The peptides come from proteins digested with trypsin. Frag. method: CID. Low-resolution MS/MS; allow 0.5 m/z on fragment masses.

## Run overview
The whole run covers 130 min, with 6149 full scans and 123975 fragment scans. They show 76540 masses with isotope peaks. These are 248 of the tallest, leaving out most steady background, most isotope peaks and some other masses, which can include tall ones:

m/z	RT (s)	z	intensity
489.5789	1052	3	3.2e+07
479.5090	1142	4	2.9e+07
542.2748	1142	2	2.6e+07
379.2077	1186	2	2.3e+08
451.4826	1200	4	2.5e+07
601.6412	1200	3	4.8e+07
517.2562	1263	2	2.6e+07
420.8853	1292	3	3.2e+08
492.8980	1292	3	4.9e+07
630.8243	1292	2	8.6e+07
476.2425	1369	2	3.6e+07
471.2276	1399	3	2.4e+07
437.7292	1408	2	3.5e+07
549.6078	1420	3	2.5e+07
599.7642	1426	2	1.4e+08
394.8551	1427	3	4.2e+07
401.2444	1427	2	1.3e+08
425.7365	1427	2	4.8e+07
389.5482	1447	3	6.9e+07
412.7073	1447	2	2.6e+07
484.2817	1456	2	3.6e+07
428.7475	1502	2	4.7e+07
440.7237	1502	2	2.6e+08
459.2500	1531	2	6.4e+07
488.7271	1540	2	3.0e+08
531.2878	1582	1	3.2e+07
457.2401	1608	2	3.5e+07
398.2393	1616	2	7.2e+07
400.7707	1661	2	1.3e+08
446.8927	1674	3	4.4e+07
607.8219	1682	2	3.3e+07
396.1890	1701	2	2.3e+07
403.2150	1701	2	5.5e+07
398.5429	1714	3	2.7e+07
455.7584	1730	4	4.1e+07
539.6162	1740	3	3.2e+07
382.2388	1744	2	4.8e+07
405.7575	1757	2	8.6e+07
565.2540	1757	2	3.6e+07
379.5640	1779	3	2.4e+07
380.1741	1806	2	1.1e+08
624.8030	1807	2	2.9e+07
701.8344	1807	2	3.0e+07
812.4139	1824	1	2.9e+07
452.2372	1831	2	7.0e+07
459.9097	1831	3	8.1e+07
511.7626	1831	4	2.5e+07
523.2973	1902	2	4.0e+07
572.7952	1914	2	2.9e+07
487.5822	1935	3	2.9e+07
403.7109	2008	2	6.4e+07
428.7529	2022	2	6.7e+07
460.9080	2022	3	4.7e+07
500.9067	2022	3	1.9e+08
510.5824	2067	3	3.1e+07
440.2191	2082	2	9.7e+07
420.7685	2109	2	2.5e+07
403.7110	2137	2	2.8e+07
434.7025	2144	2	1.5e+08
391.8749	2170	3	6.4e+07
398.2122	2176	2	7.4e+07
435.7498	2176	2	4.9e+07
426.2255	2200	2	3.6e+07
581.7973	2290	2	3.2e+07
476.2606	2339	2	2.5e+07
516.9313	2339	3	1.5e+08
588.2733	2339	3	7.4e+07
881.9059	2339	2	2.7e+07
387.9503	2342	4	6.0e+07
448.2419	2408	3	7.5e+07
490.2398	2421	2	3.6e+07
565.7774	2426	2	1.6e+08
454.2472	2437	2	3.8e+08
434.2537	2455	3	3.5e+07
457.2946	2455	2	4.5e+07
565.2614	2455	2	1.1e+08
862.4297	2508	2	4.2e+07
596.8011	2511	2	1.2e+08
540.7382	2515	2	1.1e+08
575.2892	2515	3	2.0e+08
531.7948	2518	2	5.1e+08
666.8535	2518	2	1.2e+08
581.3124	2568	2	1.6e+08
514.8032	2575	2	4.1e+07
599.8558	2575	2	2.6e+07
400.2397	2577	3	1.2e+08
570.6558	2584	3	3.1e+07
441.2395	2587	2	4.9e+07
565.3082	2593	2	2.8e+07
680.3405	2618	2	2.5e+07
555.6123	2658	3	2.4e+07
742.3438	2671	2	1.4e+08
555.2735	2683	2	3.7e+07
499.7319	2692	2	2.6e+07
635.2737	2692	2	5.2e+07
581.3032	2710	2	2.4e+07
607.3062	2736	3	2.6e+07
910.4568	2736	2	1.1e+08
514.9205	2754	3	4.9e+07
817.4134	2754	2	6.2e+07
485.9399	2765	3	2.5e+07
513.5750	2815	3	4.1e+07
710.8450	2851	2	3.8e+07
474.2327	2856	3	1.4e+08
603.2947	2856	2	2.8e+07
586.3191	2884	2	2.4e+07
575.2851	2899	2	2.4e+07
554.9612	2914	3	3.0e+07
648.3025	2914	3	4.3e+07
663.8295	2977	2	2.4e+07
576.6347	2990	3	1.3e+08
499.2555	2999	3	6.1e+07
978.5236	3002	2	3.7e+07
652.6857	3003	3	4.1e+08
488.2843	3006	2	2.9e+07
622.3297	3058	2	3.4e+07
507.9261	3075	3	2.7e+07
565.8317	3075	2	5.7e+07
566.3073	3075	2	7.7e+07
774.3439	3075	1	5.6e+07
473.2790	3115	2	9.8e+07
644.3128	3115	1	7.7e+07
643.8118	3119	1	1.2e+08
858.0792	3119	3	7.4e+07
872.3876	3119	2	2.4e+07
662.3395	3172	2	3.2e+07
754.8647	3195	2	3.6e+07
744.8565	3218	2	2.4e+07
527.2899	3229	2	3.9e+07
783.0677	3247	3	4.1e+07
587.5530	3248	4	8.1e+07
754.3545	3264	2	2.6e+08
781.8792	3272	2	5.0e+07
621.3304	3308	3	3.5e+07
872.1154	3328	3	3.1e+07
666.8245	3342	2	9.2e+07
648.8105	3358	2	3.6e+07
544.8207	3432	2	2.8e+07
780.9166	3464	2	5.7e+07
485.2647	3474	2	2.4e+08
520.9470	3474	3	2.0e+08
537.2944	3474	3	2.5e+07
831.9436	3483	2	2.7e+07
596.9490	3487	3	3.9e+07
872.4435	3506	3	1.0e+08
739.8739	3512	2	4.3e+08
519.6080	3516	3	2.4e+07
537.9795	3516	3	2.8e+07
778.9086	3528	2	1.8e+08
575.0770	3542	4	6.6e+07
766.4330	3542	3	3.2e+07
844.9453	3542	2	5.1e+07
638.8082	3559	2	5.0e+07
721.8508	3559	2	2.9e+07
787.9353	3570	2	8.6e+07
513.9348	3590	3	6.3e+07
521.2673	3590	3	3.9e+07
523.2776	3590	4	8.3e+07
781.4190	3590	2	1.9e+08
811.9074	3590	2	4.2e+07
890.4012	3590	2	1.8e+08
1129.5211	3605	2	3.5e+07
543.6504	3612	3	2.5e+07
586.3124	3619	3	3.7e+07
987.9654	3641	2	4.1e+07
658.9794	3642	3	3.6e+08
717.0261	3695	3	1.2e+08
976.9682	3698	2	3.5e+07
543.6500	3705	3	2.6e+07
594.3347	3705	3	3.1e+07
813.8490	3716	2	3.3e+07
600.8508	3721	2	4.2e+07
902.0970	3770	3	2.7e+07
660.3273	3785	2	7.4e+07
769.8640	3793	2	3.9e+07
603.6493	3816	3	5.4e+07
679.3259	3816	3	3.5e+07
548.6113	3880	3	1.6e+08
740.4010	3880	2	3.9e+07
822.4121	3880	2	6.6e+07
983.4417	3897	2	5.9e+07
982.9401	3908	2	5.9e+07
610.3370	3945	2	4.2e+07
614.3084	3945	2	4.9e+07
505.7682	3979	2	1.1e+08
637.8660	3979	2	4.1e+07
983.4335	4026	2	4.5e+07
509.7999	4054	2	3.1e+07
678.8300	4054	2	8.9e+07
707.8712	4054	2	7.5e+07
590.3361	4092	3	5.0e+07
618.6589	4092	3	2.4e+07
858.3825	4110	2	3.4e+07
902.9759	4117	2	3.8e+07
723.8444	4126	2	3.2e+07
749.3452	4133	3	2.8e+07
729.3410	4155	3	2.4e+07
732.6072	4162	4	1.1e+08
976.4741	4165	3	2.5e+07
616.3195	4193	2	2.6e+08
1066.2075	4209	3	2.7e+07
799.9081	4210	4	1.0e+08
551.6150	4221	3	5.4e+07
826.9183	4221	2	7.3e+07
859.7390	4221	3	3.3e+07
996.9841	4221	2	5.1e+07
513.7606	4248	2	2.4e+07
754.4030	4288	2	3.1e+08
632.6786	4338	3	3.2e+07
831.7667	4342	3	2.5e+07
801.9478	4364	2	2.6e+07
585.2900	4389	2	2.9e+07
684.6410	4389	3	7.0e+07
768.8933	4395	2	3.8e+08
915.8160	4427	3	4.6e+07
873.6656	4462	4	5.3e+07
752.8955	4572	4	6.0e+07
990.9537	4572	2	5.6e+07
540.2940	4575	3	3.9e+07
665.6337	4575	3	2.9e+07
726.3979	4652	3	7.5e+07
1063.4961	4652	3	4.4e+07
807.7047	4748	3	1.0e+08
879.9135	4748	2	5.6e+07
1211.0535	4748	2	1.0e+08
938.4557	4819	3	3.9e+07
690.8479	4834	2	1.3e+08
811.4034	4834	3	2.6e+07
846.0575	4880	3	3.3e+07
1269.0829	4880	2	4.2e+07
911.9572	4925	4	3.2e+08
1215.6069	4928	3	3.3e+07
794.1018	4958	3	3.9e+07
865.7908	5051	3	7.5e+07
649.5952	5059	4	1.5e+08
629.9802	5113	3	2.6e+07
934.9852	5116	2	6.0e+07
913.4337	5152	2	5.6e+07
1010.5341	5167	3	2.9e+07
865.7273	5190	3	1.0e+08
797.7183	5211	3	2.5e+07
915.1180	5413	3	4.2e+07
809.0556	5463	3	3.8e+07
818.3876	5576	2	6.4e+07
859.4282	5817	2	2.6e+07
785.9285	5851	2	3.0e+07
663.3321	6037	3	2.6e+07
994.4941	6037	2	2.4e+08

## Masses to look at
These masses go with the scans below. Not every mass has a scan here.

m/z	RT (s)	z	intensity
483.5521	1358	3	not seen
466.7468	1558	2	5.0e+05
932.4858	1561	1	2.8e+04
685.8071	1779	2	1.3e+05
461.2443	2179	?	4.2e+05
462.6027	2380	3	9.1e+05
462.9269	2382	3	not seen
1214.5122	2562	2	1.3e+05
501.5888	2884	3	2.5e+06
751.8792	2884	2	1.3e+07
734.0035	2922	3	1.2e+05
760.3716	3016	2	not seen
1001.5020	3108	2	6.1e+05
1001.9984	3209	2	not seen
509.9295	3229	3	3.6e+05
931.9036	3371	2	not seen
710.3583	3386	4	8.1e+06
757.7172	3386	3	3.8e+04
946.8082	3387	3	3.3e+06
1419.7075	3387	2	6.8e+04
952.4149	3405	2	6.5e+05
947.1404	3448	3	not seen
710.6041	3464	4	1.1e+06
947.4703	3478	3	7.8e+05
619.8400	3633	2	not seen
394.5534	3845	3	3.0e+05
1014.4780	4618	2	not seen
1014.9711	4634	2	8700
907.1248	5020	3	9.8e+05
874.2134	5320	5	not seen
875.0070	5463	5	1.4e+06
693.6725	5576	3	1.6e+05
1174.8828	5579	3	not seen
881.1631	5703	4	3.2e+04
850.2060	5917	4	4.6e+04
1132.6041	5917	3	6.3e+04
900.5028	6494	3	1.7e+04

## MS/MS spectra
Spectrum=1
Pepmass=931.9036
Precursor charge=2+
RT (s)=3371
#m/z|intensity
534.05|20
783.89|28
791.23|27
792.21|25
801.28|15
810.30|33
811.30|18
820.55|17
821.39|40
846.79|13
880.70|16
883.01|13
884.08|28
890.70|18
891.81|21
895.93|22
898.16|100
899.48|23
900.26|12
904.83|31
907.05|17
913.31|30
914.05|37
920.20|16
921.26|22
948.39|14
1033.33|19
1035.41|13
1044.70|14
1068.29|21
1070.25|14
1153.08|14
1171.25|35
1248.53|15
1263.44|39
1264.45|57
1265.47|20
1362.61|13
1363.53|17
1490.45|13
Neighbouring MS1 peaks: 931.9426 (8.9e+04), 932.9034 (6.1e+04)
Proposed peptides:
- VFAENMCGLSEDATM(ox)TK: 75%
- another sequence or form: 25%
Matched peaks: 898.16 -> y8, 1171.25 -> y11, 1068.29 -> y10

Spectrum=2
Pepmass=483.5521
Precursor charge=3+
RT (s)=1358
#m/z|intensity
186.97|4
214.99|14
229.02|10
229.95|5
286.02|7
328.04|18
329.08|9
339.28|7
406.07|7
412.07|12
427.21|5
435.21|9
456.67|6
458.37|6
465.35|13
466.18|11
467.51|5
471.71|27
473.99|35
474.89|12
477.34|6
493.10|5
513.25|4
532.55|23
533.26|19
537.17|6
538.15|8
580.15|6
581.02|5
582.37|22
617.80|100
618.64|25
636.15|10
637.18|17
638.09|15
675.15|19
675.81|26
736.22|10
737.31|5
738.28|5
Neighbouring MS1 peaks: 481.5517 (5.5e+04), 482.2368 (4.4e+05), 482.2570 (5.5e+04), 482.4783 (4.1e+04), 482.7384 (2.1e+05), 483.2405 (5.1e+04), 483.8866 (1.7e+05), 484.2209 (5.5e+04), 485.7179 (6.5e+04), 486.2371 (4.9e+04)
Proposed peptides:
- VDAVSHMESSGSSR: 99%
Matched peaks: 617.80 -> y12++, 532.55 -> y10++, 582.37 -> y11++, 675.15 -> y13++, 214.99 -> b2, 435.21 -> b8++, 406.07 -> y4, 286.02 -> b3, 580.15 -> y6, 493.10 -> y5, 513.25 -> b10-H2O++, 186.97 -> a2

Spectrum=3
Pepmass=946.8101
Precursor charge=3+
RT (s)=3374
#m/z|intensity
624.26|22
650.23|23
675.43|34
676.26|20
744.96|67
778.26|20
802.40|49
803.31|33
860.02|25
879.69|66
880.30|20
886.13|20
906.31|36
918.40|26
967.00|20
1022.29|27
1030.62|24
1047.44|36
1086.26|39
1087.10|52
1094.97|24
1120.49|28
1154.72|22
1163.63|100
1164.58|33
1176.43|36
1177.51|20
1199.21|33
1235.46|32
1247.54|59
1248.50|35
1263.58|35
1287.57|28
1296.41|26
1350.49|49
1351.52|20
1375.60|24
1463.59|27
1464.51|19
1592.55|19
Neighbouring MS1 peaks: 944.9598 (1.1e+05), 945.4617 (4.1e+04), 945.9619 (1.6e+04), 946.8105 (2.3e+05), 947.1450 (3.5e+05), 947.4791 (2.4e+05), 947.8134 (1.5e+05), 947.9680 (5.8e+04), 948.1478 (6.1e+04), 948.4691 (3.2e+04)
Proposed peptides:
- ALQEAHQQTLDDLQAEEDKVNTLTK: 99%
Matched peaks: 1163.63 -> y20++, 744.96 -> y13++, 1247.54 -> y11, 802.40 -> y14++, 1350.49 -> b12, 1047.44 -> y9, 906.31 -> b8, 1176.43 -> y10, 1263.58 -> y22++, 1248.50 -> y11 iso1, 675.43 -> y6, 1199.21 -> y21++, 1235.46 -> b11, 1120.49 -> b10, 1287.57 -> b23-NH3++ or b23-H2O++, 1463.59 -> b13, 1296.41 -> b23++, 918.40 -> y8, 860.02 -> y15++, 1375.60 -> y12, 1094.97 -> y19++, 650.23 -> b6, 624.26 -> y11++, 1351.52 -> b12 iso1, 1177.51 -> y10 iso1, 778.26 -> b7, 967.00 -> y17++, 1464.51 -> b13 iso1

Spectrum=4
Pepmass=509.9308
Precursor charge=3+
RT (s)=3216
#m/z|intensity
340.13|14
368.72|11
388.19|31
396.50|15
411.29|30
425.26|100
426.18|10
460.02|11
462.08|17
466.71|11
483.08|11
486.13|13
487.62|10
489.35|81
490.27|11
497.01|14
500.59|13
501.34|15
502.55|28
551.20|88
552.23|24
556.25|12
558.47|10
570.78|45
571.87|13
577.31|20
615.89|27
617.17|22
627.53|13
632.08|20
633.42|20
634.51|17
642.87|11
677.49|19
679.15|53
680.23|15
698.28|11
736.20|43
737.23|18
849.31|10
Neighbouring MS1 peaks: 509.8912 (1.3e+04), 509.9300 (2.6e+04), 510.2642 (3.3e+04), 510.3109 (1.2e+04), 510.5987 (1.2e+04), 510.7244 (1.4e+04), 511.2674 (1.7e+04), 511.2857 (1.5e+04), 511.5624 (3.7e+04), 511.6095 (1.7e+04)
Proposed peptides:
- RESIFCIQYNVR: 99%
Matched peaks: 425.26 -> b7++, 551.20 -> y4, 489.35 -> b8++, 679.15 -> y5, 570.78 -> b9++, 736.20 -> b6, 388.19 -> y3, 552.23 -> y4 iso1, 633.42 -> b5, 677.49 -> b11++ or y11-H2O++, 737.23 -> b6 iso1, 680.23 -> y5 iso1, 396.50 -> y6++, 486.13 -> b4, 368.72 -> b6++, 849.31 -> b7

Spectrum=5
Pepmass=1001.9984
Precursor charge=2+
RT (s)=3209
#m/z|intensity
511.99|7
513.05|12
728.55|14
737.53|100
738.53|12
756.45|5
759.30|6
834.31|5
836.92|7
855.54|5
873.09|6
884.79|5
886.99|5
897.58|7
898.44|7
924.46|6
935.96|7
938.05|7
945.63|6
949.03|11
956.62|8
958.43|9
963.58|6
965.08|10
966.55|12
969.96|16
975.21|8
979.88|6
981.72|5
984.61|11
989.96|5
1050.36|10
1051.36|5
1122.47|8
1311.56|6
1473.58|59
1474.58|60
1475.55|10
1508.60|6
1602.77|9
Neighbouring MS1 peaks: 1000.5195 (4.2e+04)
Proposed peptides:
- NTNAGAPPGTAYQ(deam)SPLSLSR: 15%
- NTN(deam)AGAPPGTAYQSPLSLSR: 15%
- NTNAGAPPGTAYQSPLSLSR isolated at M+1: 5%
- another sequence or form: 65%
Matched peaks for the leading candidate: 737.53 -> y14++, 1474.58 -> y14, 1475.55 -> y14 iso1, 1602.77 -> y16, 1122.47 -> y10, 511.99 -> b6-NH3, 935.96 -> y19-H2O++, 924.46 -> a11, 759.30 -> y7

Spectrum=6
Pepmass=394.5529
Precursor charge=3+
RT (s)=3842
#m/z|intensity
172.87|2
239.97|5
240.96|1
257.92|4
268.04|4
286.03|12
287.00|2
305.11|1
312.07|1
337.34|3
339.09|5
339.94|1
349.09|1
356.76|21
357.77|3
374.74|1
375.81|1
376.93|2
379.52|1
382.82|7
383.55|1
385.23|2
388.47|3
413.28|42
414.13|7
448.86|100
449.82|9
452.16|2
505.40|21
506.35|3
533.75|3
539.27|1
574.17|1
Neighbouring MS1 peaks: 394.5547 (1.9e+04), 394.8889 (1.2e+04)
Proposed peptides:
- DGLALCALIHR: 99%
Matched peaks: 448.86 -> y8++, 413.28 -> y7++, 356.76 -> y6++, 505.40 -> y9++, 286.03 -> b3, 339.09 -> b4-H2O, 268.04 -> b3-H2O, 257.92 -> a3, 533.75 -> y10++, 452.16 -> b5-H2O, 172.87 -> b2

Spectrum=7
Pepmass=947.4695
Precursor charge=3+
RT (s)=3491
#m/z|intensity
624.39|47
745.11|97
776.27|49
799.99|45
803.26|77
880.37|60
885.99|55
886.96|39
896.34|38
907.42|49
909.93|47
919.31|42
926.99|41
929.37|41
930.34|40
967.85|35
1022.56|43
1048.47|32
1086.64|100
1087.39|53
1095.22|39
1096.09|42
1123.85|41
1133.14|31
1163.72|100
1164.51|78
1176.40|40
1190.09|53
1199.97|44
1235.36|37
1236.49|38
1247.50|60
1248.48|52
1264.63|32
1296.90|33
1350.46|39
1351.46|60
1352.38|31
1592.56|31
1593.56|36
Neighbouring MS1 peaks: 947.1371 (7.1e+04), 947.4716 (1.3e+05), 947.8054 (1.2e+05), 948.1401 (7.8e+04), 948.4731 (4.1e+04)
Proposed peptides:
- ALQEAHQQ(deam)TLDDLQAEEDKVN(deam)TLTK: 30%
- ALQEAHQ(deam)QTLDDLQAEEDKVN(deam)TLTK: 30%
- ALQEAHQQTLDDLQ(deam)AEEDKVN(deam)TLTK: 20%
- ALQEAHQQ(deam)TLDDLQ(deam)AEEDKVNTLTK: 5%
- another sequence or form: 15%
Matched peaks for the leading candidate: 745.11 -> y13++, 803.26 -> y14++, 1351.46 -> b12, 1190.09 -> b21++, 907.42 -> b8, 1199.97 -> y21++, 1096.09 -> y19++, 919.31 -> y8, 1236.49 -> b11, 1593.56 -> b14 iso1, 967.85 -> y17++, 1296.90 -> b23++, 1048.47 -> y9, 1264.63 -> y22++, 1352.38 -> b12 iso1, 1592.56 -> b14

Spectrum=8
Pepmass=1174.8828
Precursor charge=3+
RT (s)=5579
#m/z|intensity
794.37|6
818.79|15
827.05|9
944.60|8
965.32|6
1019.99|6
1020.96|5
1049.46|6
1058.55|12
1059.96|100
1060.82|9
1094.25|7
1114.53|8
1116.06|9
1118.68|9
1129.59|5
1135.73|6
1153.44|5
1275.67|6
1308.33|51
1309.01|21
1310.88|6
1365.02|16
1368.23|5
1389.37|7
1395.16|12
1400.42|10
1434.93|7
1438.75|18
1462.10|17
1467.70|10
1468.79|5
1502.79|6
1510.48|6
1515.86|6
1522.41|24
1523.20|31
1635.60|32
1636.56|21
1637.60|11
Proposed peptides:
- IEFEQFLPMM(ox)QAISN(deam)NKDQGGYEDFVEGLR: 15%
- IEFEQFLPMM(ox)QAISNN(deam)KDQGGYEDFVEGLR: 10%
- IEFEQFLPMM(ox)QAISNNKDQGGYEDFVEGLR isolated at M+1: 10%
- IEFEQFLPM(ox)MQAISNNKDQGGYEDFVEGLR isolated at M+1: 10%
- another sequence or form: 55%
Matched peaks for the leading candidate: 1308.33 -> y23++, 1438.75 -> y25++, 1365.02 -> y24++, 1467.70 -> y13-NH3, 1094.25 -> y28+++, 1019.99 -> b17++, 794.37 -> b6, 965.32 -> y17++, 1502.79 -> y26++, 1135.73 -> b9, 1468.79 -> y13-NH3 iso1

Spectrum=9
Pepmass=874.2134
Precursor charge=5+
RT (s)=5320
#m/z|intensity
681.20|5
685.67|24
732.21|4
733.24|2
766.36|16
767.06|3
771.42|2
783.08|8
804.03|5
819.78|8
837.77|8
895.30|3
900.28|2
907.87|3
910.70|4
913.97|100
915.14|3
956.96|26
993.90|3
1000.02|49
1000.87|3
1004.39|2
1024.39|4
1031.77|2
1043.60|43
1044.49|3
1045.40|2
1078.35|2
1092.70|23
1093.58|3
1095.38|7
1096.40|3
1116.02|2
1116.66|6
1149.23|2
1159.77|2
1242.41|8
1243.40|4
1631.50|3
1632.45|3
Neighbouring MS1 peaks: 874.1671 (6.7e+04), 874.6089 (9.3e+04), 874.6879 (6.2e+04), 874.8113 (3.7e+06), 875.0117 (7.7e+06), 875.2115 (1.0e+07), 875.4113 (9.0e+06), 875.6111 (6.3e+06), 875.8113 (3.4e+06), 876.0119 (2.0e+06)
Proposed peptides:
- LNEIDFYEAFMEEPVTIPDKPNSEEEIVN(deam)FVEEHRR isolated at M+1: 15%
- LNEIDFYEAFMEEPVTIPDKPN(deam)SEEEIVN(deam)FVEEHRR: 15%
- LNEIDFYEAFMEEPVTIPDKPN(deam)SEEEIVNFVEEHRR isolated at M+1: 15%
- another sequence or form: 55%
Matched peaks for the leading candidate: 1242.41 -> b10, 1095.38 -> b9, 1243.40 -> b10 iso1, 1024.39 -> b8, 732.21 -> b6, 1096.40 -> b9 iso1, 1631.50 -> b13, 1632.45 -> b13 iso1, 895.30 -> b7, 733.24 -> b6 iso1

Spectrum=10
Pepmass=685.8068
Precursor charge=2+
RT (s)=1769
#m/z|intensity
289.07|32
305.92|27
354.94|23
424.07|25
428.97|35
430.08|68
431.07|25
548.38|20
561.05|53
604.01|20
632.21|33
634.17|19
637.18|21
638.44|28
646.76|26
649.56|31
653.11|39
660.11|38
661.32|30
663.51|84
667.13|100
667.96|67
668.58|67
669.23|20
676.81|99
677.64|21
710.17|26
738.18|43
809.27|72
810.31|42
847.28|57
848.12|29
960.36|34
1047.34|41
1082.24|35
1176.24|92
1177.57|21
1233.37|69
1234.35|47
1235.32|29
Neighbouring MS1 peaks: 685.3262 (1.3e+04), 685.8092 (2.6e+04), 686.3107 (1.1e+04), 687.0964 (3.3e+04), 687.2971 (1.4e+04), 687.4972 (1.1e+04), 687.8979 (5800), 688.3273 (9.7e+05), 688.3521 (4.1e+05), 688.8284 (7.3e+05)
Proposed peptides:
- HGESLWNQ(deam)ENR: 75%
- HGESLWN(deam)QENR: 15%
Matched peaks for the leading candidate: 676.81 -> p-H2O++, 1176.24 -> y9, 1233.37 -> y10, 847.28 -> y6, 1234.35 -> y10 iso1, 1047.34 -> y8, 1082.24 -> b9, 960.36 -> y7, 289.07 -> y2, 848.12 -> y6 iso1, 305.92 -> b3-H2O, 710.17 -> b6, 424.07 -> y6++

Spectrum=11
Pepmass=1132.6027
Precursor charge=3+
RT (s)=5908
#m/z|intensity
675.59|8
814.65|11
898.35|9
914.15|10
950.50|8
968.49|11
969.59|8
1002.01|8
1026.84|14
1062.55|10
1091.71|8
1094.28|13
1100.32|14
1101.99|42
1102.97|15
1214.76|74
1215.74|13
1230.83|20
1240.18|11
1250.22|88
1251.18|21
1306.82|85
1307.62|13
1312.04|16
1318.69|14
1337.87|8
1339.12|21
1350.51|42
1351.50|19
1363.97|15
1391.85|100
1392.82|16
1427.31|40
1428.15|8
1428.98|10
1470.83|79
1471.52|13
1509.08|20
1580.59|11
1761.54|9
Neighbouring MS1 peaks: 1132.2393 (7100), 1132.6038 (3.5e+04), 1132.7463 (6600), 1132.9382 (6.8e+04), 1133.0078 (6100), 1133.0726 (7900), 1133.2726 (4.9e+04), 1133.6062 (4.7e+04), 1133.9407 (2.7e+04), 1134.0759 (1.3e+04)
Proposed peptides:
- WGIVSAGLIANDFTTVLSSLPSSEHQVVAVAAR: 90%
Matched peaks: 1391.85 -> y27++, 1250.22 -> y24++, 1306.82 -> y25++, 1470.83 -> y29++, 1214.76 -> y23++, 1350.51 -> y13, 1427.31 -> y28++, 1351.50 -> y13 iso1, 1026.84 -> y20++, 1100.32 -> y21++, 968.49 -> b10, 814.65 -> b16-H2O++, 1062.55 -> y10-NH3, 969.59 -> b10 iso1

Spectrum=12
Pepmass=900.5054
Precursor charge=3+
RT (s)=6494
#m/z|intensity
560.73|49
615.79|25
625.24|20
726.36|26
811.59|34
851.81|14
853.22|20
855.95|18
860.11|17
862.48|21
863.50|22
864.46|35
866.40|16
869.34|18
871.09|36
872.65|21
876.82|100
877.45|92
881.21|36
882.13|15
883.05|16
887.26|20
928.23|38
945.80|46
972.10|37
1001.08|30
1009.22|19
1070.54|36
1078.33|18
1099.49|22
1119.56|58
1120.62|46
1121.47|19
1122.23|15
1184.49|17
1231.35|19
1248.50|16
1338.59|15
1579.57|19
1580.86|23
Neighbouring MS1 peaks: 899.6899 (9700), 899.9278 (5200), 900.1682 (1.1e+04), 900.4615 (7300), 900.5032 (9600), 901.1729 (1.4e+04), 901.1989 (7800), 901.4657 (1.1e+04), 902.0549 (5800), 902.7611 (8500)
Proposed peptides:
- ISTSLPVLDLIDAIQPGSINYDLLK isolated at M+1: 30%
- ISTSLPVLDLIDAIQPGSIN(deam)YDLLK: 25%
- ISTSLPVLDLIDAIQ(deam)PGSINYDLLK: 5%
- another sequence or form: 40%
Matched peaks for the leading candidate: 1119.56 -> y10, 1120.62 -> y10 iso1, 811.59 -> b8, 1001.08 -> y18++, 726.36 -> b14++, 1099.49 -> y20++, 887.26 -> y16++, 1338.59 -> b13

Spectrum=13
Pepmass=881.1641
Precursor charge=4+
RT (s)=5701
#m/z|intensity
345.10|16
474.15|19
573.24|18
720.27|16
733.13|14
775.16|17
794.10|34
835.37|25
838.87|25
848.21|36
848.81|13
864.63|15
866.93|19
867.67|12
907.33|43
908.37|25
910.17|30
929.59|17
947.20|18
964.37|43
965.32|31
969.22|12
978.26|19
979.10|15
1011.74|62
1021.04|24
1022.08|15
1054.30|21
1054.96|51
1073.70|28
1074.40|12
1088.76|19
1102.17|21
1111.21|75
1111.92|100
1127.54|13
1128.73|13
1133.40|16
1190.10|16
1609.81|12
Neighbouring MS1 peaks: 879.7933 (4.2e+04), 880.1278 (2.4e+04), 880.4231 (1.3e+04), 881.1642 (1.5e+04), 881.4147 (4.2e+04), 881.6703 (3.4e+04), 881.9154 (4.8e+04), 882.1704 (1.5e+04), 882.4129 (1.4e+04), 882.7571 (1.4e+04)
Proposed peptides:
- IEFEQFLPMM(ox)QAISNNKDQGGYEDFVEGLR: 55%
- IEFEQFLPM(ox)MQAISNNKDQGGYEDFVEGLR: 35%
Matched peaks for the leading candidate: 1111.92 -> y20-H2O++ or y20-NH3++, 907.33 -> b7, 964.37 -> y8, 794.10 -> b6, 965.32 -> y8 iso1, 910.17 -> y24+++, 835.37 -> y7, 908.37 -> b7 iso1, 1021.04 -> y18++, 474.15 -> y4, 573.24 -> y5, 720.27 -> y6, 345.10 -> y3, 1127.54 -> y9

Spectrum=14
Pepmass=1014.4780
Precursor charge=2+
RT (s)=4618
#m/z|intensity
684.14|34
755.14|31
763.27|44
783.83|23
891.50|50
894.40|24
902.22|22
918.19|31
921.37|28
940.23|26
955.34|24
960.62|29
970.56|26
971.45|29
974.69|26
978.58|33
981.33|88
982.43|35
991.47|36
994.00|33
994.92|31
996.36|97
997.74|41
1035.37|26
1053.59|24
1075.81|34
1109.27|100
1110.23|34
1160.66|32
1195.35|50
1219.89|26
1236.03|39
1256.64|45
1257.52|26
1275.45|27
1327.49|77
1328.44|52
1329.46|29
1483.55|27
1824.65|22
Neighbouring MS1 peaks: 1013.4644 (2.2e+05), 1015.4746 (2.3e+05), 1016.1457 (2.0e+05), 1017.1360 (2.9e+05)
Proposed peptides:
- GLENMGVAFQSMMTGGNVGK: 90%
Matched peaks: 1109.27 -> y11, 981.33 -> y10, 1327.49 -> y13, 1328.44 -> y13 iso1, 1256.64 -> y12, 763.27 -> y8, 982.43 -> y10 iso1, 684.14 -> b7-NH3, 1110.23 -> y11 iso1, 1483.55 -> y15, 1257.52 -> y12 iso1, 894.40 -> y9, 902.22 -> b9-NH3, 1824.65 -> b18

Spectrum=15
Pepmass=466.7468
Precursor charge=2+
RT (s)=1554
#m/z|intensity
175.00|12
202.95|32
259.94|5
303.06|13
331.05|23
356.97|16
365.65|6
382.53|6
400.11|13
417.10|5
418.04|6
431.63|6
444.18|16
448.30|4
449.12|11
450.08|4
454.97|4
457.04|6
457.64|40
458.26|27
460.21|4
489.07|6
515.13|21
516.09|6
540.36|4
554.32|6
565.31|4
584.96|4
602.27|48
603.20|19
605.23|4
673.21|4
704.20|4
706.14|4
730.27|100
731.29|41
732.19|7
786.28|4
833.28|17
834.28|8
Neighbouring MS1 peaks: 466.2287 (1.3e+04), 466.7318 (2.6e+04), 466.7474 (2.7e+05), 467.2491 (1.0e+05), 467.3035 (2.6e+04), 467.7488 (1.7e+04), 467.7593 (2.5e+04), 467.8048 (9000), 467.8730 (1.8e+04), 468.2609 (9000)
Proposed peptides:
- VCGASASPLK: 99%
Matched peaks: 730.27 -> y8, 602.27 -> y6, 731.29 -> y8 iso1, 457.64 -> p-H2O++, 202.95 -> b2, 331.05 -> b4, 515.13 -> y5, 603.20 -> y6 iso1, 833.28 -> y9, 444.18 -> y4, 303.06 -> a4, 400.11 -> b5-H2O, 175.00 -> a2, 834.28 -> y9 iso1, 489.07 -> b6, 516.09 -> y5 iso1, 418.04 -> b5, 365.65 -> y8++, 259.94 -> b3, 417.10 -> y9++, 786.28 -> b9

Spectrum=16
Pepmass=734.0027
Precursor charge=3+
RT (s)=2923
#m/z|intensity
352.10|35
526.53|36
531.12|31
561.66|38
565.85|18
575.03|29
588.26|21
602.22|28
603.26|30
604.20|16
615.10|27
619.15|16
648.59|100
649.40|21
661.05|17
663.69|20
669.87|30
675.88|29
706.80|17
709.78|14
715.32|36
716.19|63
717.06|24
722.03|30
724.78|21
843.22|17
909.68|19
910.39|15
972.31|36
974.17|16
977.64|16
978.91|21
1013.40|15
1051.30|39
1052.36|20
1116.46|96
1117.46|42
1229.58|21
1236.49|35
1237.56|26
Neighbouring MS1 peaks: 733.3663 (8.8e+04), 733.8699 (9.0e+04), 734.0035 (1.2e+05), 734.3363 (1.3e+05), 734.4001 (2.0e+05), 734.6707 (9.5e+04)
Proposed peptides: unknown

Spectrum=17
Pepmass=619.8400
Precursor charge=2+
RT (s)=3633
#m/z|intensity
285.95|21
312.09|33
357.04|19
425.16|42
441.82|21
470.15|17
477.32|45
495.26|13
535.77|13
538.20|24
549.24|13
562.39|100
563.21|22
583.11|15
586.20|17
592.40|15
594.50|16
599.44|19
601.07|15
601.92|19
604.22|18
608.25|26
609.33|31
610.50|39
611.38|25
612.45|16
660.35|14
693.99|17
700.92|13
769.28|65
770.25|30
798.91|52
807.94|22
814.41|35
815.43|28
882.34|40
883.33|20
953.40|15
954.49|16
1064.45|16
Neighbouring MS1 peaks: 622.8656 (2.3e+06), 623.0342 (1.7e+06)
Against scan 6, the neutral mass is about 57.03 Da heavier. The peaks in common include that scan's b3. Shifted by that mass, divided by the ion's charge: that scan's y7++ to 441.82, y8++ to 477.32, y10++ to 562.39.
Proposed peptides:
- DGLALC(cam)ALIHR: 99%
Matched peaks: 562.39 -> y10++, 769.28 -> y6, 477.32 -> y8++, 425.16 -> y3, 882.34 -> y7, 610.50 -> p-H2O++, 814.41 -> b8, 312.09 -> y2, 609.33 -> y5, 770.25 -> y6 iso1, 538.20 -> y4, 285.95 -> b3, 441.82 -> y7++, 883.33 -> y7 iso1, 357.04 -> b4, 470.15 -> b5, 1064.45 -> b10, 953.40 -> y8

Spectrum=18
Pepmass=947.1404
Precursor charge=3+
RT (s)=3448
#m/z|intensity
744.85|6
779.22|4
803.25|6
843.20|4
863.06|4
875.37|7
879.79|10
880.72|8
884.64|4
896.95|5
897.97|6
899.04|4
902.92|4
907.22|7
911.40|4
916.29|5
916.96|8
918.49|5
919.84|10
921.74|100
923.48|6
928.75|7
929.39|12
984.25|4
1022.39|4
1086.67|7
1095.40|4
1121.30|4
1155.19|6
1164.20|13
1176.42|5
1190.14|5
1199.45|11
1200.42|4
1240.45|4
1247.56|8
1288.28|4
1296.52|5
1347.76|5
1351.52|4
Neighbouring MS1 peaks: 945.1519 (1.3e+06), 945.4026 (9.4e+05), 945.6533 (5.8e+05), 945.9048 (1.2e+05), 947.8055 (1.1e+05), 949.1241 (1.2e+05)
Against scan 3, this peptide measures about 0.99 Da heavier. Recurring here: scan 3's b23++, y8, y10, y11, y13++, y19++ and y21++.
Proposed peptides:
- ALQEAHQ(deam)QTLDDLQAEEDKVNTLTK: 50%
- ALQEAHQQ(deam)TLDDLQAEEDKVNTLTK: 35%
- another sequence or form: 15%
Matched peaks for the leading candidate: 1164.20 -> y20++, 1199.45 -> y21++, 879.79 -> y23-H2O+++, 1247.56 -> y11, 916.96 -> y16++, 907.22 -> b8, 744.85 -> y13++, 803.25 -> y7, 918.49 -> y8, 1296.52 -> b23++, 1176.42 -> y10, 896.95 -> b16++, 1095.40 -> y19++, 779.22 -> b7, 1121.30 -> b10, 1351.52 -> b12

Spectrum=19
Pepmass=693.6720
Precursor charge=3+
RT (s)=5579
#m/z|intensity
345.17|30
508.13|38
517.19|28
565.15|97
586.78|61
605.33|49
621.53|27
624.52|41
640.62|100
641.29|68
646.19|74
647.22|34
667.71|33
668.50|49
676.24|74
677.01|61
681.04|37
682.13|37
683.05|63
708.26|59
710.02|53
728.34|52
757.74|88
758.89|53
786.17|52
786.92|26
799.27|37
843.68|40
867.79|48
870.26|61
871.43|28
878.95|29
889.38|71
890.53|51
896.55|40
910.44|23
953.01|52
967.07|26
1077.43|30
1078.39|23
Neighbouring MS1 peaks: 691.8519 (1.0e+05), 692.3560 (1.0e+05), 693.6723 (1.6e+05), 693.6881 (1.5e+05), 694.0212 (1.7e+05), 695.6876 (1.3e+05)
Proposed peptides:
- C(cam)FLDSMATLGLAAYGYGIR: 90%
Matched peaks: 640.62 -> b12++, 565.15 -> y5, 757.74 -> b14++, 676.24 -> b13++, 870.26 -> y8, 728.34 -> y6, 786.17 -> b15++, 953.01 -> b18++, 605.33 -> b11++, 867.79 -> b16++, 896.55 -> b17++, 508.13 -> y4, 799.27 -> y7, 345.17 -> y3, 871.43 -> y8 iso1

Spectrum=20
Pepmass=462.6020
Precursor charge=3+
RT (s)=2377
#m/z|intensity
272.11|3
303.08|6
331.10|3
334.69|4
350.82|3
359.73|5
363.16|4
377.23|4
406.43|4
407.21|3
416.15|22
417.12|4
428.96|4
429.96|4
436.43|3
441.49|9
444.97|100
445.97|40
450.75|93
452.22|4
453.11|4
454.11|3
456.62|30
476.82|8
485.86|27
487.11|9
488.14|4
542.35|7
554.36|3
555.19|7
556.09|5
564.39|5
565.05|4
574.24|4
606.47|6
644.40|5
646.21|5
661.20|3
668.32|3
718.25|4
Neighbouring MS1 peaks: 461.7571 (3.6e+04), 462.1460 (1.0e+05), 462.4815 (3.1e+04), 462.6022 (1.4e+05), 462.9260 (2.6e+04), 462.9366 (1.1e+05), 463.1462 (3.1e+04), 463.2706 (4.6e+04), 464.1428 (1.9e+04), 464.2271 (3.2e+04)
Proposed peptides:
- KPMVVLGSSALQR: 99%
Matched peaks: 450.75 -> b9++, 456.62 -> p-H2O+++, 485.86 -> b10++, 416.15 -> y3, 487.11 -> y4, 441.49 -> b9-H2O++ or b9-NH3++, 555.19 -> b5, 303.08 -> y2, 359.73 -> y7++, 574.24 -> y5, 363.16 -> b7++, 334.69 -> b6++, 488.14 -> y4 iso1, 718.25 -> y7, 417.12 -> y3 iso1, 331.10 -> y6++, 668.32 -> b6, 661.20 -> y6

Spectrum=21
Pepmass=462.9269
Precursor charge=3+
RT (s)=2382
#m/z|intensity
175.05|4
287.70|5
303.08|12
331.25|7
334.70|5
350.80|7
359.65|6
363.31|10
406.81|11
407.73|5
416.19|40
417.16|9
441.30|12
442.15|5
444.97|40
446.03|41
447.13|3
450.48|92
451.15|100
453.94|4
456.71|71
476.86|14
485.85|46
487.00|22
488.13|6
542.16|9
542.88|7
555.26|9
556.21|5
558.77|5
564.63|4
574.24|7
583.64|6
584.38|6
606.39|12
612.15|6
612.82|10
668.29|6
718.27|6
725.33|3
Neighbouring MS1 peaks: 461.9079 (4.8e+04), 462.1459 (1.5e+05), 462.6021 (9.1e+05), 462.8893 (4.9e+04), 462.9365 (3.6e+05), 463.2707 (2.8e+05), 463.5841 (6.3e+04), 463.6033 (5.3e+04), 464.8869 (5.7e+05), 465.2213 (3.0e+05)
Proposed peptides:
- KPMVVLGSSALQR isolated at M+1: 90%
Matched peaks: 450.48 -> b9++, 456.71 -> p-H2O+++, 485.85 -> b10++, 416.19 -> y3, 476.86 -> b10-H2O++, 606.39 -> b12++, 441.30 -> b9-H2O++, 303.08 -> y2, 406.81 -> b8++, 363.31 -> b7++, 542.16 -> b11++, 555.26 -> b5, 417.16 -> y3 iso1, 331.25 -> y6++, 574.24 -> y5, 359.65 -> y7++, 718.27 -> y7, 668.29 -> b6, 334.70 -> b6++, 287.70 -> y5++, 175.05 -> y1, 725.33 -> b7

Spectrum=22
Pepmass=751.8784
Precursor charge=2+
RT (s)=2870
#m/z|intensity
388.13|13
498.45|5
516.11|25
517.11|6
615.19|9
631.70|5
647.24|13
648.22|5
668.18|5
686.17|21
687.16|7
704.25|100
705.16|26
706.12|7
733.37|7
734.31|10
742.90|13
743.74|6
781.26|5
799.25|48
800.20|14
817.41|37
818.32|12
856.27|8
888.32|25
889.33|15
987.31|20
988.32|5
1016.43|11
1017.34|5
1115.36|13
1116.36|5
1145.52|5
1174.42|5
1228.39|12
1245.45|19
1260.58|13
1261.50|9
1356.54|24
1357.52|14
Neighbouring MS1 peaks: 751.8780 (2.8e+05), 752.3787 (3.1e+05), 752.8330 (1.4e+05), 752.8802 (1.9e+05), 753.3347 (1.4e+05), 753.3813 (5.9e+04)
Proposed peptides:
- IEDEQALGMQLQK: 99%
Matched peaks: 704.25 -> y6, 799.25 -> b7, 817.41 -> y7, 705.16 -> y6 iso1, 516.11 -> y4, 888.32 -> y8, 1356.54 -> b12, 686.17 -> b6, 987.31 -> b9, 889.33 -> y8 iso1, 1357.52 -> b12 iso1, 800.20 -> b7 iso1, 1115.36 -> b10, 388.13 -> y3, 742.90 -> p-H2O++, 647.24 -> y5, 1260.58 -> y11, 1228.39 -> b11, 818.32 -> y7 iso1, 1016.43 -> y9, 1261.50 -> y11 iso1, 615.19 -> b5, 856.27 -> b8, 517.11 -> y4 iso1, 988.32 -> b9 iso1, 1145.52 -> y10, 781.26 -> b7-H2O, 668.18 -> b6-H2O, 1116.36 -> b10 iso1, 1017.34 -> y9 iso1, 648.22 -> y5 iso1

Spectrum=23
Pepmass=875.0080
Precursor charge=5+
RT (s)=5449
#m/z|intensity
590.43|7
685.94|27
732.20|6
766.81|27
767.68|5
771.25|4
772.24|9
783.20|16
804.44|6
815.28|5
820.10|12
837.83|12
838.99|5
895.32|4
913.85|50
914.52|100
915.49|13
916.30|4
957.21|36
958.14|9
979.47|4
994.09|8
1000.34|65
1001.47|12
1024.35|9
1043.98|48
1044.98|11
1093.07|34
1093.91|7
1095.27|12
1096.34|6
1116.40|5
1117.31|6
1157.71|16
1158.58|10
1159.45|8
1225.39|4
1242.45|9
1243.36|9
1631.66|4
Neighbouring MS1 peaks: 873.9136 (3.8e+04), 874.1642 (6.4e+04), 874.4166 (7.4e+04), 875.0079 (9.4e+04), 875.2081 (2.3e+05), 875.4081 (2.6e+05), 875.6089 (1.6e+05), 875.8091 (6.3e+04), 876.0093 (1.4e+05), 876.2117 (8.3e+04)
Proposed peptides:
- LNEIDFYEAFMEEPMTIPDKPN(deam)SEEEIVSFVEEHRR: 55%
- LNEIDFYEAFMEEPMTIPDKPNSEEEIVSFVEEHRR isolated at M+1: 5%
- another sequence or form: 40%
Matched peaks for the leading candidate: 914.52 -> y23+++, 1000.34 -> y25+++, 1043.98 -> y26+++, 957.21 -> y24+++, 1093.07 -> y27+++, 766.81 -> y19+++, 1095.27 -> b9, 1242.45 -> b10, 1243.36 -> b10 iso1, 1024.35 -> b8, 732.20 -> b6, 1096.34 -> b9 iso1, 804.44 -> y20+++, 979.47 -> y16++, 1225.39 -> b10-NH3, 895.32 -> b7, 1631.66 -> b13

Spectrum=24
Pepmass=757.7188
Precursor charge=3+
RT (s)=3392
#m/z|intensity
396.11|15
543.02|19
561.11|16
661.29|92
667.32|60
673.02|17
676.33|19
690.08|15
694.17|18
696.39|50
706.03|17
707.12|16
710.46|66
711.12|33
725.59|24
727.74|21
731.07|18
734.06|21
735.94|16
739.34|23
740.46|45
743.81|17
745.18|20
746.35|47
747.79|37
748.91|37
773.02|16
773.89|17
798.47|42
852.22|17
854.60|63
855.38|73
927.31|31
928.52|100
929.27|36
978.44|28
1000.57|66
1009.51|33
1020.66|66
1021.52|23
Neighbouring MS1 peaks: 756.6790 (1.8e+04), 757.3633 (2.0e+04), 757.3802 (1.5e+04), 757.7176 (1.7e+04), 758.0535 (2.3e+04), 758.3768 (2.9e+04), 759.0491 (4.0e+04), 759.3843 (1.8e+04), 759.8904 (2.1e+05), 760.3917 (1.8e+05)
Proposed peptides: not identified

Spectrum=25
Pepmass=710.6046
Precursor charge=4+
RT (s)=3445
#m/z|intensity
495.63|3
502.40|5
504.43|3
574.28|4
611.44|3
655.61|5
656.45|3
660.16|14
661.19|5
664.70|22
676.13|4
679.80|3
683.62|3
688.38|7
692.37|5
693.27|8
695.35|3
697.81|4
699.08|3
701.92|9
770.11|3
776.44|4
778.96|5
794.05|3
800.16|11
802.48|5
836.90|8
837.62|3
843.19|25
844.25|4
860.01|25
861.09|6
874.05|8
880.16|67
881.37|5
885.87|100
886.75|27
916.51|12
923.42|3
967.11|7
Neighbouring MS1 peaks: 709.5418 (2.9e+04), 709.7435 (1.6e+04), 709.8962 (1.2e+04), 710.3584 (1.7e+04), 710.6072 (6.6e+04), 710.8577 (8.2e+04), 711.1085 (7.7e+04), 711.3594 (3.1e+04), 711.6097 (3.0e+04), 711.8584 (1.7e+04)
Proposed peptides:
- ALQEAHQ(deam)QTLDDLQAEEDKVNTLTK: 25%
- ALQ(deam)EAHQQTLDDLQAEEDKVNTLTK: 25%
- ALQEAHQQ(deam)TLDDLQAEEDKVNTLTK: 25%
- ALQEAHQQTLDDLQAEEDKVNTLTK isolated at M+1: 20%
Matched peaks for the leading candidate: 885.87 -> y23+++, 860.01 -> y15++, 843.19 -> y22+++, 916.51 -> y16++, 800.16 -> y21+++, 688.38 -> y12++, 967.11 -> y17++, 802.48 -> y14++

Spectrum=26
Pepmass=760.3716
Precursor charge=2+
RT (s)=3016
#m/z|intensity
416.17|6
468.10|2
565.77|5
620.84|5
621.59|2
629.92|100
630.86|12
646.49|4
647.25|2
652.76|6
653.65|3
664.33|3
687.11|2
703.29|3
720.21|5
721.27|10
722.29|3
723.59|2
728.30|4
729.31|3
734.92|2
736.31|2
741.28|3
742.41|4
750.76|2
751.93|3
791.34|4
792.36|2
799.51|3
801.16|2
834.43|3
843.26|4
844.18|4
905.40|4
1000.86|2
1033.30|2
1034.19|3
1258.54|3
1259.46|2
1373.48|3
Relative to scan 22, the neutral mass is about 16.99 Da heavier. Shared peaks include scan 22's b7. Shifted by that mass: that scan's b12 to 1373.48, y5 to 664.33, y6 to 721.27, y7 to 834.43, y8 to 905.40.
Proposed peptides:
- IEDEQALGM(ox)QLQ(deam)K: 55%
- IEDEQALGM(ox)Q(deam)LQK: 40%
Matched peaks for the leading candidate: 721.27 -> y6, 905.40 -> y8, 834.43 -> y7, 799.51 -> b7, 703.29 -> y6-H2O, 722.29 -> y6 iso1, 664.33 -> y5, 1373.48 -> b12

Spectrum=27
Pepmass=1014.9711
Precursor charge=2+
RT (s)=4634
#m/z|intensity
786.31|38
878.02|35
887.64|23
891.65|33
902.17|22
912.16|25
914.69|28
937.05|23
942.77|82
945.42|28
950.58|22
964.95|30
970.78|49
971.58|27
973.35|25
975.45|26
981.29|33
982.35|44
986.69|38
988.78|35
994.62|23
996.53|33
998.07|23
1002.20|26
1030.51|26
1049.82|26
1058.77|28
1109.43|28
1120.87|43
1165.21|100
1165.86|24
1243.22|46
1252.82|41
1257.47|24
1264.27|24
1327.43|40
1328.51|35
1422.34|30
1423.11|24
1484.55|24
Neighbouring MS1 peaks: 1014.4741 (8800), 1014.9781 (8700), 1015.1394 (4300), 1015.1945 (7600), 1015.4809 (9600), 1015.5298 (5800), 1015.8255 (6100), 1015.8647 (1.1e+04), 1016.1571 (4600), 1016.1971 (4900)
Proposed peptides: unknown

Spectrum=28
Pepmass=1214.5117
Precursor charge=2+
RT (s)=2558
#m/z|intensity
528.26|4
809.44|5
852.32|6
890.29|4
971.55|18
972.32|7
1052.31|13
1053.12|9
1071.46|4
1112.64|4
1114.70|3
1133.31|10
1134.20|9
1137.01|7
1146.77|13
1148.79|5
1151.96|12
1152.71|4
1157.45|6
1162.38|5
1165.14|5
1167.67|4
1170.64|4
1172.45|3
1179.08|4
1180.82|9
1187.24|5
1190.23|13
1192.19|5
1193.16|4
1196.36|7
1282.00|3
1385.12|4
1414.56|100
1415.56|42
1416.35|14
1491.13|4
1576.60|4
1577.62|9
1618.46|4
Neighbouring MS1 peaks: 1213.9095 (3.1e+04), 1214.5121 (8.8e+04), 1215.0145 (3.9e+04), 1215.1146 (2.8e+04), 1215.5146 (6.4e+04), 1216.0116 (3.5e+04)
Proposed peptides:
- SC(cam)QSSSGDTC(cam)PGSPQEAQKC(cam)VR isolated at M+2: 55%
- another sequence or form: 45%
Matched peaks: 1052.31 -> b10-H2O, 1053.12 -> b10-H2O iso1, 1196.36 -> a12, 890.29 -> y7

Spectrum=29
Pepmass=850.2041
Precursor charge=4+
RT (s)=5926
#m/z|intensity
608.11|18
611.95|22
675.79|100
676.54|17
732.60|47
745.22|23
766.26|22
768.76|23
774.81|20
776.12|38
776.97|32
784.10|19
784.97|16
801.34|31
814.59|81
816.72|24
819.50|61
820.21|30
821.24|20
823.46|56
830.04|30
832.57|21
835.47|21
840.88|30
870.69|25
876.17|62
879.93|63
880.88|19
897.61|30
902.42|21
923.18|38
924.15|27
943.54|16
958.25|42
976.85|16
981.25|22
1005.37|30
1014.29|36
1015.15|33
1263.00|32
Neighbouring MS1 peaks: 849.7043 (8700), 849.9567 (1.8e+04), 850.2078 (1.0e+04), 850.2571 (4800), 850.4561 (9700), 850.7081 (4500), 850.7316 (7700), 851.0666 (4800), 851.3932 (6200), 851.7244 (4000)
Proposed peptides:
- WGIVSAGLIAN(deam)DFTTVLSSLPSSEHQVVAVAAR isolated at M+1: 70%
- WGIVSAGLIANDFTTVLSSLPSSEHQ(deam)VVAVAAR isolated at M+1: 10%
- another sequence or form: 20%
Matched peaks for the leading candidate: 876.17 -> y17++, 819.50 -> y16++, 732.60 -> y14++, 776.12 -> y15++, 1014.29 -> y30+++, 897.61 -> b9, 981.25 -> y29+++

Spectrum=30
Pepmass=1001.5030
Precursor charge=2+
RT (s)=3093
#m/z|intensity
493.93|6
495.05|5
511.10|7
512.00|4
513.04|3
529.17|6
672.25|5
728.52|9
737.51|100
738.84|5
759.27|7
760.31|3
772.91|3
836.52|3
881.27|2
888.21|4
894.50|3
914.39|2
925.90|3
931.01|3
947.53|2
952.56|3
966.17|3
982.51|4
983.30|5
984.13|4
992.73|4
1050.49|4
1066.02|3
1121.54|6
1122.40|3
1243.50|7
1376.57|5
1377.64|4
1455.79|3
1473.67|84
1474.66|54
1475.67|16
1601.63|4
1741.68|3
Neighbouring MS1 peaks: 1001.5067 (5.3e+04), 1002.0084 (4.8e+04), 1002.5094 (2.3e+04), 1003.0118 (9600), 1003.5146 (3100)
Proposed peptides:
- NTNAGAPPGTAYQSPLSLSR: 90%
Matched peaks: 737.51 -> y14++, 1473.67 -> y14, 1474.66 -> y14 iso1, 728.52 -> y14-H2O++, 511.10 -> b6-H2O, 759.27 -> y7, 1243.50 -> b13, 1121.54 -> y10, 529.17 -> b6, 672.25 -> y6, 1376.57 -> y13, 1601.63 -> y16, 1050.49 -> y9, 1377.64 -> y13 iso1, 772.91 -> y15++, 760.31 -> y7 iso1, 1455.79 -> y14-H2O, 1122.40 -> y10 iso1, 881.27 -> b10

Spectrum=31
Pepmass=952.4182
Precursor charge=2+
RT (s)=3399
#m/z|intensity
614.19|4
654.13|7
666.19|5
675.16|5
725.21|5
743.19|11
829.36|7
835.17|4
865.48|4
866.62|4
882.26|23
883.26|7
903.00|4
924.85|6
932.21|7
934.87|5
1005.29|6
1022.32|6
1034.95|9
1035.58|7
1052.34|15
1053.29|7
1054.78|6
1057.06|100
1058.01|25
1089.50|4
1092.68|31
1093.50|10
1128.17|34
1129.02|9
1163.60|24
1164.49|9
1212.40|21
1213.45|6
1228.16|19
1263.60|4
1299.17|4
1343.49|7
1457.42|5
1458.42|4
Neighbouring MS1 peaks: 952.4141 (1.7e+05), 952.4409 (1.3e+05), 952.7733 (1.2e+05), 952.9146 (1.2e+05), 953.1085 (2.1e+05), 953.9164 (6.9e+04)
Proposed peptides:
- VFAENMC(cam)GLSEDATMTK: 99%
Matched peaks: 882.26 -> y8, 1212.40 -> y11, 1052.34 -> y10, 829.36 -> y15++, 1343.49 -> y12, 1053.29 -> y10 iso1, 883.26 -> y8 iso1, 1005.29 -> b9-NH3, 1213.45 -> y11 iso1, 1022.32 -> b9, 1457.42 -> y13, 666.19 -> y6, 675.16 -> b6-NH3, 835.17 -> b7-NH3, 903.00 -> y16++, 1458.42 -> y13 iso1

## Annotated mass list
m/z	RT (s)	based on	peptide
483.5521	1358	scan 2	VDAVSHMESSGSSR
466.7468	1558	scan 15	VCGASASPLK
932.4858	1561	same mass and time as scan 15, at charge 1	VCGASASPLK
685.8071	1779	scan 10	HGESLWNQ(deam)ENR (site uncertain)
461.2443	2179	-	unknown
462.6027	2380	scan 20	KPMVVLGSSALQR
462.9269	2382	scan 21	KPMVVLGSSALQR isolated at M+1
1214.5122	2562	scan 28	SC(cam)QSSSGDTC(cam)PGSPQEAQKC(cam)VR isolated at M+2 (uncertain)
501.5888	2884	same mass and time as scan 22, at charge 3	IEDEQALGMQLQK
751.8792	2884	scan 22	IEDEQALGMQLQK
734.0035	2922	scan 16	unknown
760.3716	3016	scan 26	IEDEQALGM(ox)QLQ(deam)K (site uncertain)
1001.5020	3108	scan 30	NTNAGAPPGTAYQSPLSLSR
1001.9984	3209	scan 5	NTNAGAPPGTAYQ(deam)SPLSLSR (only a guess)
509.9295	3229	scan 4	RESIFCIQYNVR
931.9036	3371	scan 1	VFAENMCGLSEDATM(ox)TK (uncertain)
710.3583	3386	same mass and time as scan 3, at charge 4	ALQEAHQQTLDDLQAEEDKVNTLTK
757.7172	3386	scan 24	unknown
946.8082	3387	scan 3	ALQEAHQQTLDDLQAEEDKVNTLTK
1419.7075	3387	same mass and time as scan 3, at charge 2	ALQEAHQQTLDDLQAEEDKVNTLTK
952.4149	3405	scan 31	VFAENMC(cam)GLSEDATMTK
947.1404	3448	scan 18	ALQEAHQ(deam)QTLDDLQAEEDKVNTLTK (site uncertain)
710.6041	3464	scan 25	ALQEAHQ(deam)QTLDDLQAEEDKVNTLTK (modification uncertain)
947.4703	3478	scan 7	ALQEAHQQ(deam)TLDDLQAEEDKVN(deam)TLTK (site uncertain)
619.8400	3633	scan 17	DGLALC(cam)ALIHR
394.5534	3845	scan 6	DGLALCALIHR
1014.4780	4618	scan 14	GLENMGVAFQSMMTGGNVGK
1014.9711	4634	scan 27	unknown
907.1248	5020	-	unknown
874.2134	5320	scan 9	LNEIDFYEAFMEEPVTIPDKPNSEEEIVN(deam)FVEEHRR isolated at M+1 (only a guess)
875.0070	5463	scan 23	LNEIDFYEAFMEEPMTIPDKPN(deam)SEEEIVSFVEEHRR (uncertain)
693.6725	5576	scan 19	C(cam)FLDSMATLGLAAYGYGIR
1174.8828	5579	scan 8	IEFEQFLPMM(ox)QAISN(deam)NKDQGGYEDFVEGLR (only a guess)
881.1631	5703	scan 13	IEFEQFLPMM(ox)QAISNNKDQGGYEDFVEGLR (site uncertain)
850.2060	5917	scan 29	WGIVSAGLIAN(deam)DFTTVLSSLPSSEHQVVAVAAR isolated at M+1 (uncertain)
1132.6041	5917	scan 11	WGIVSAGLIANDFTTVLSSLPSSEHQVVAVAAR
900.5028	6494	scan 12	ISTSLPVLDLIDAIQPGSINYDLLK isolated at M+1 (only a guess)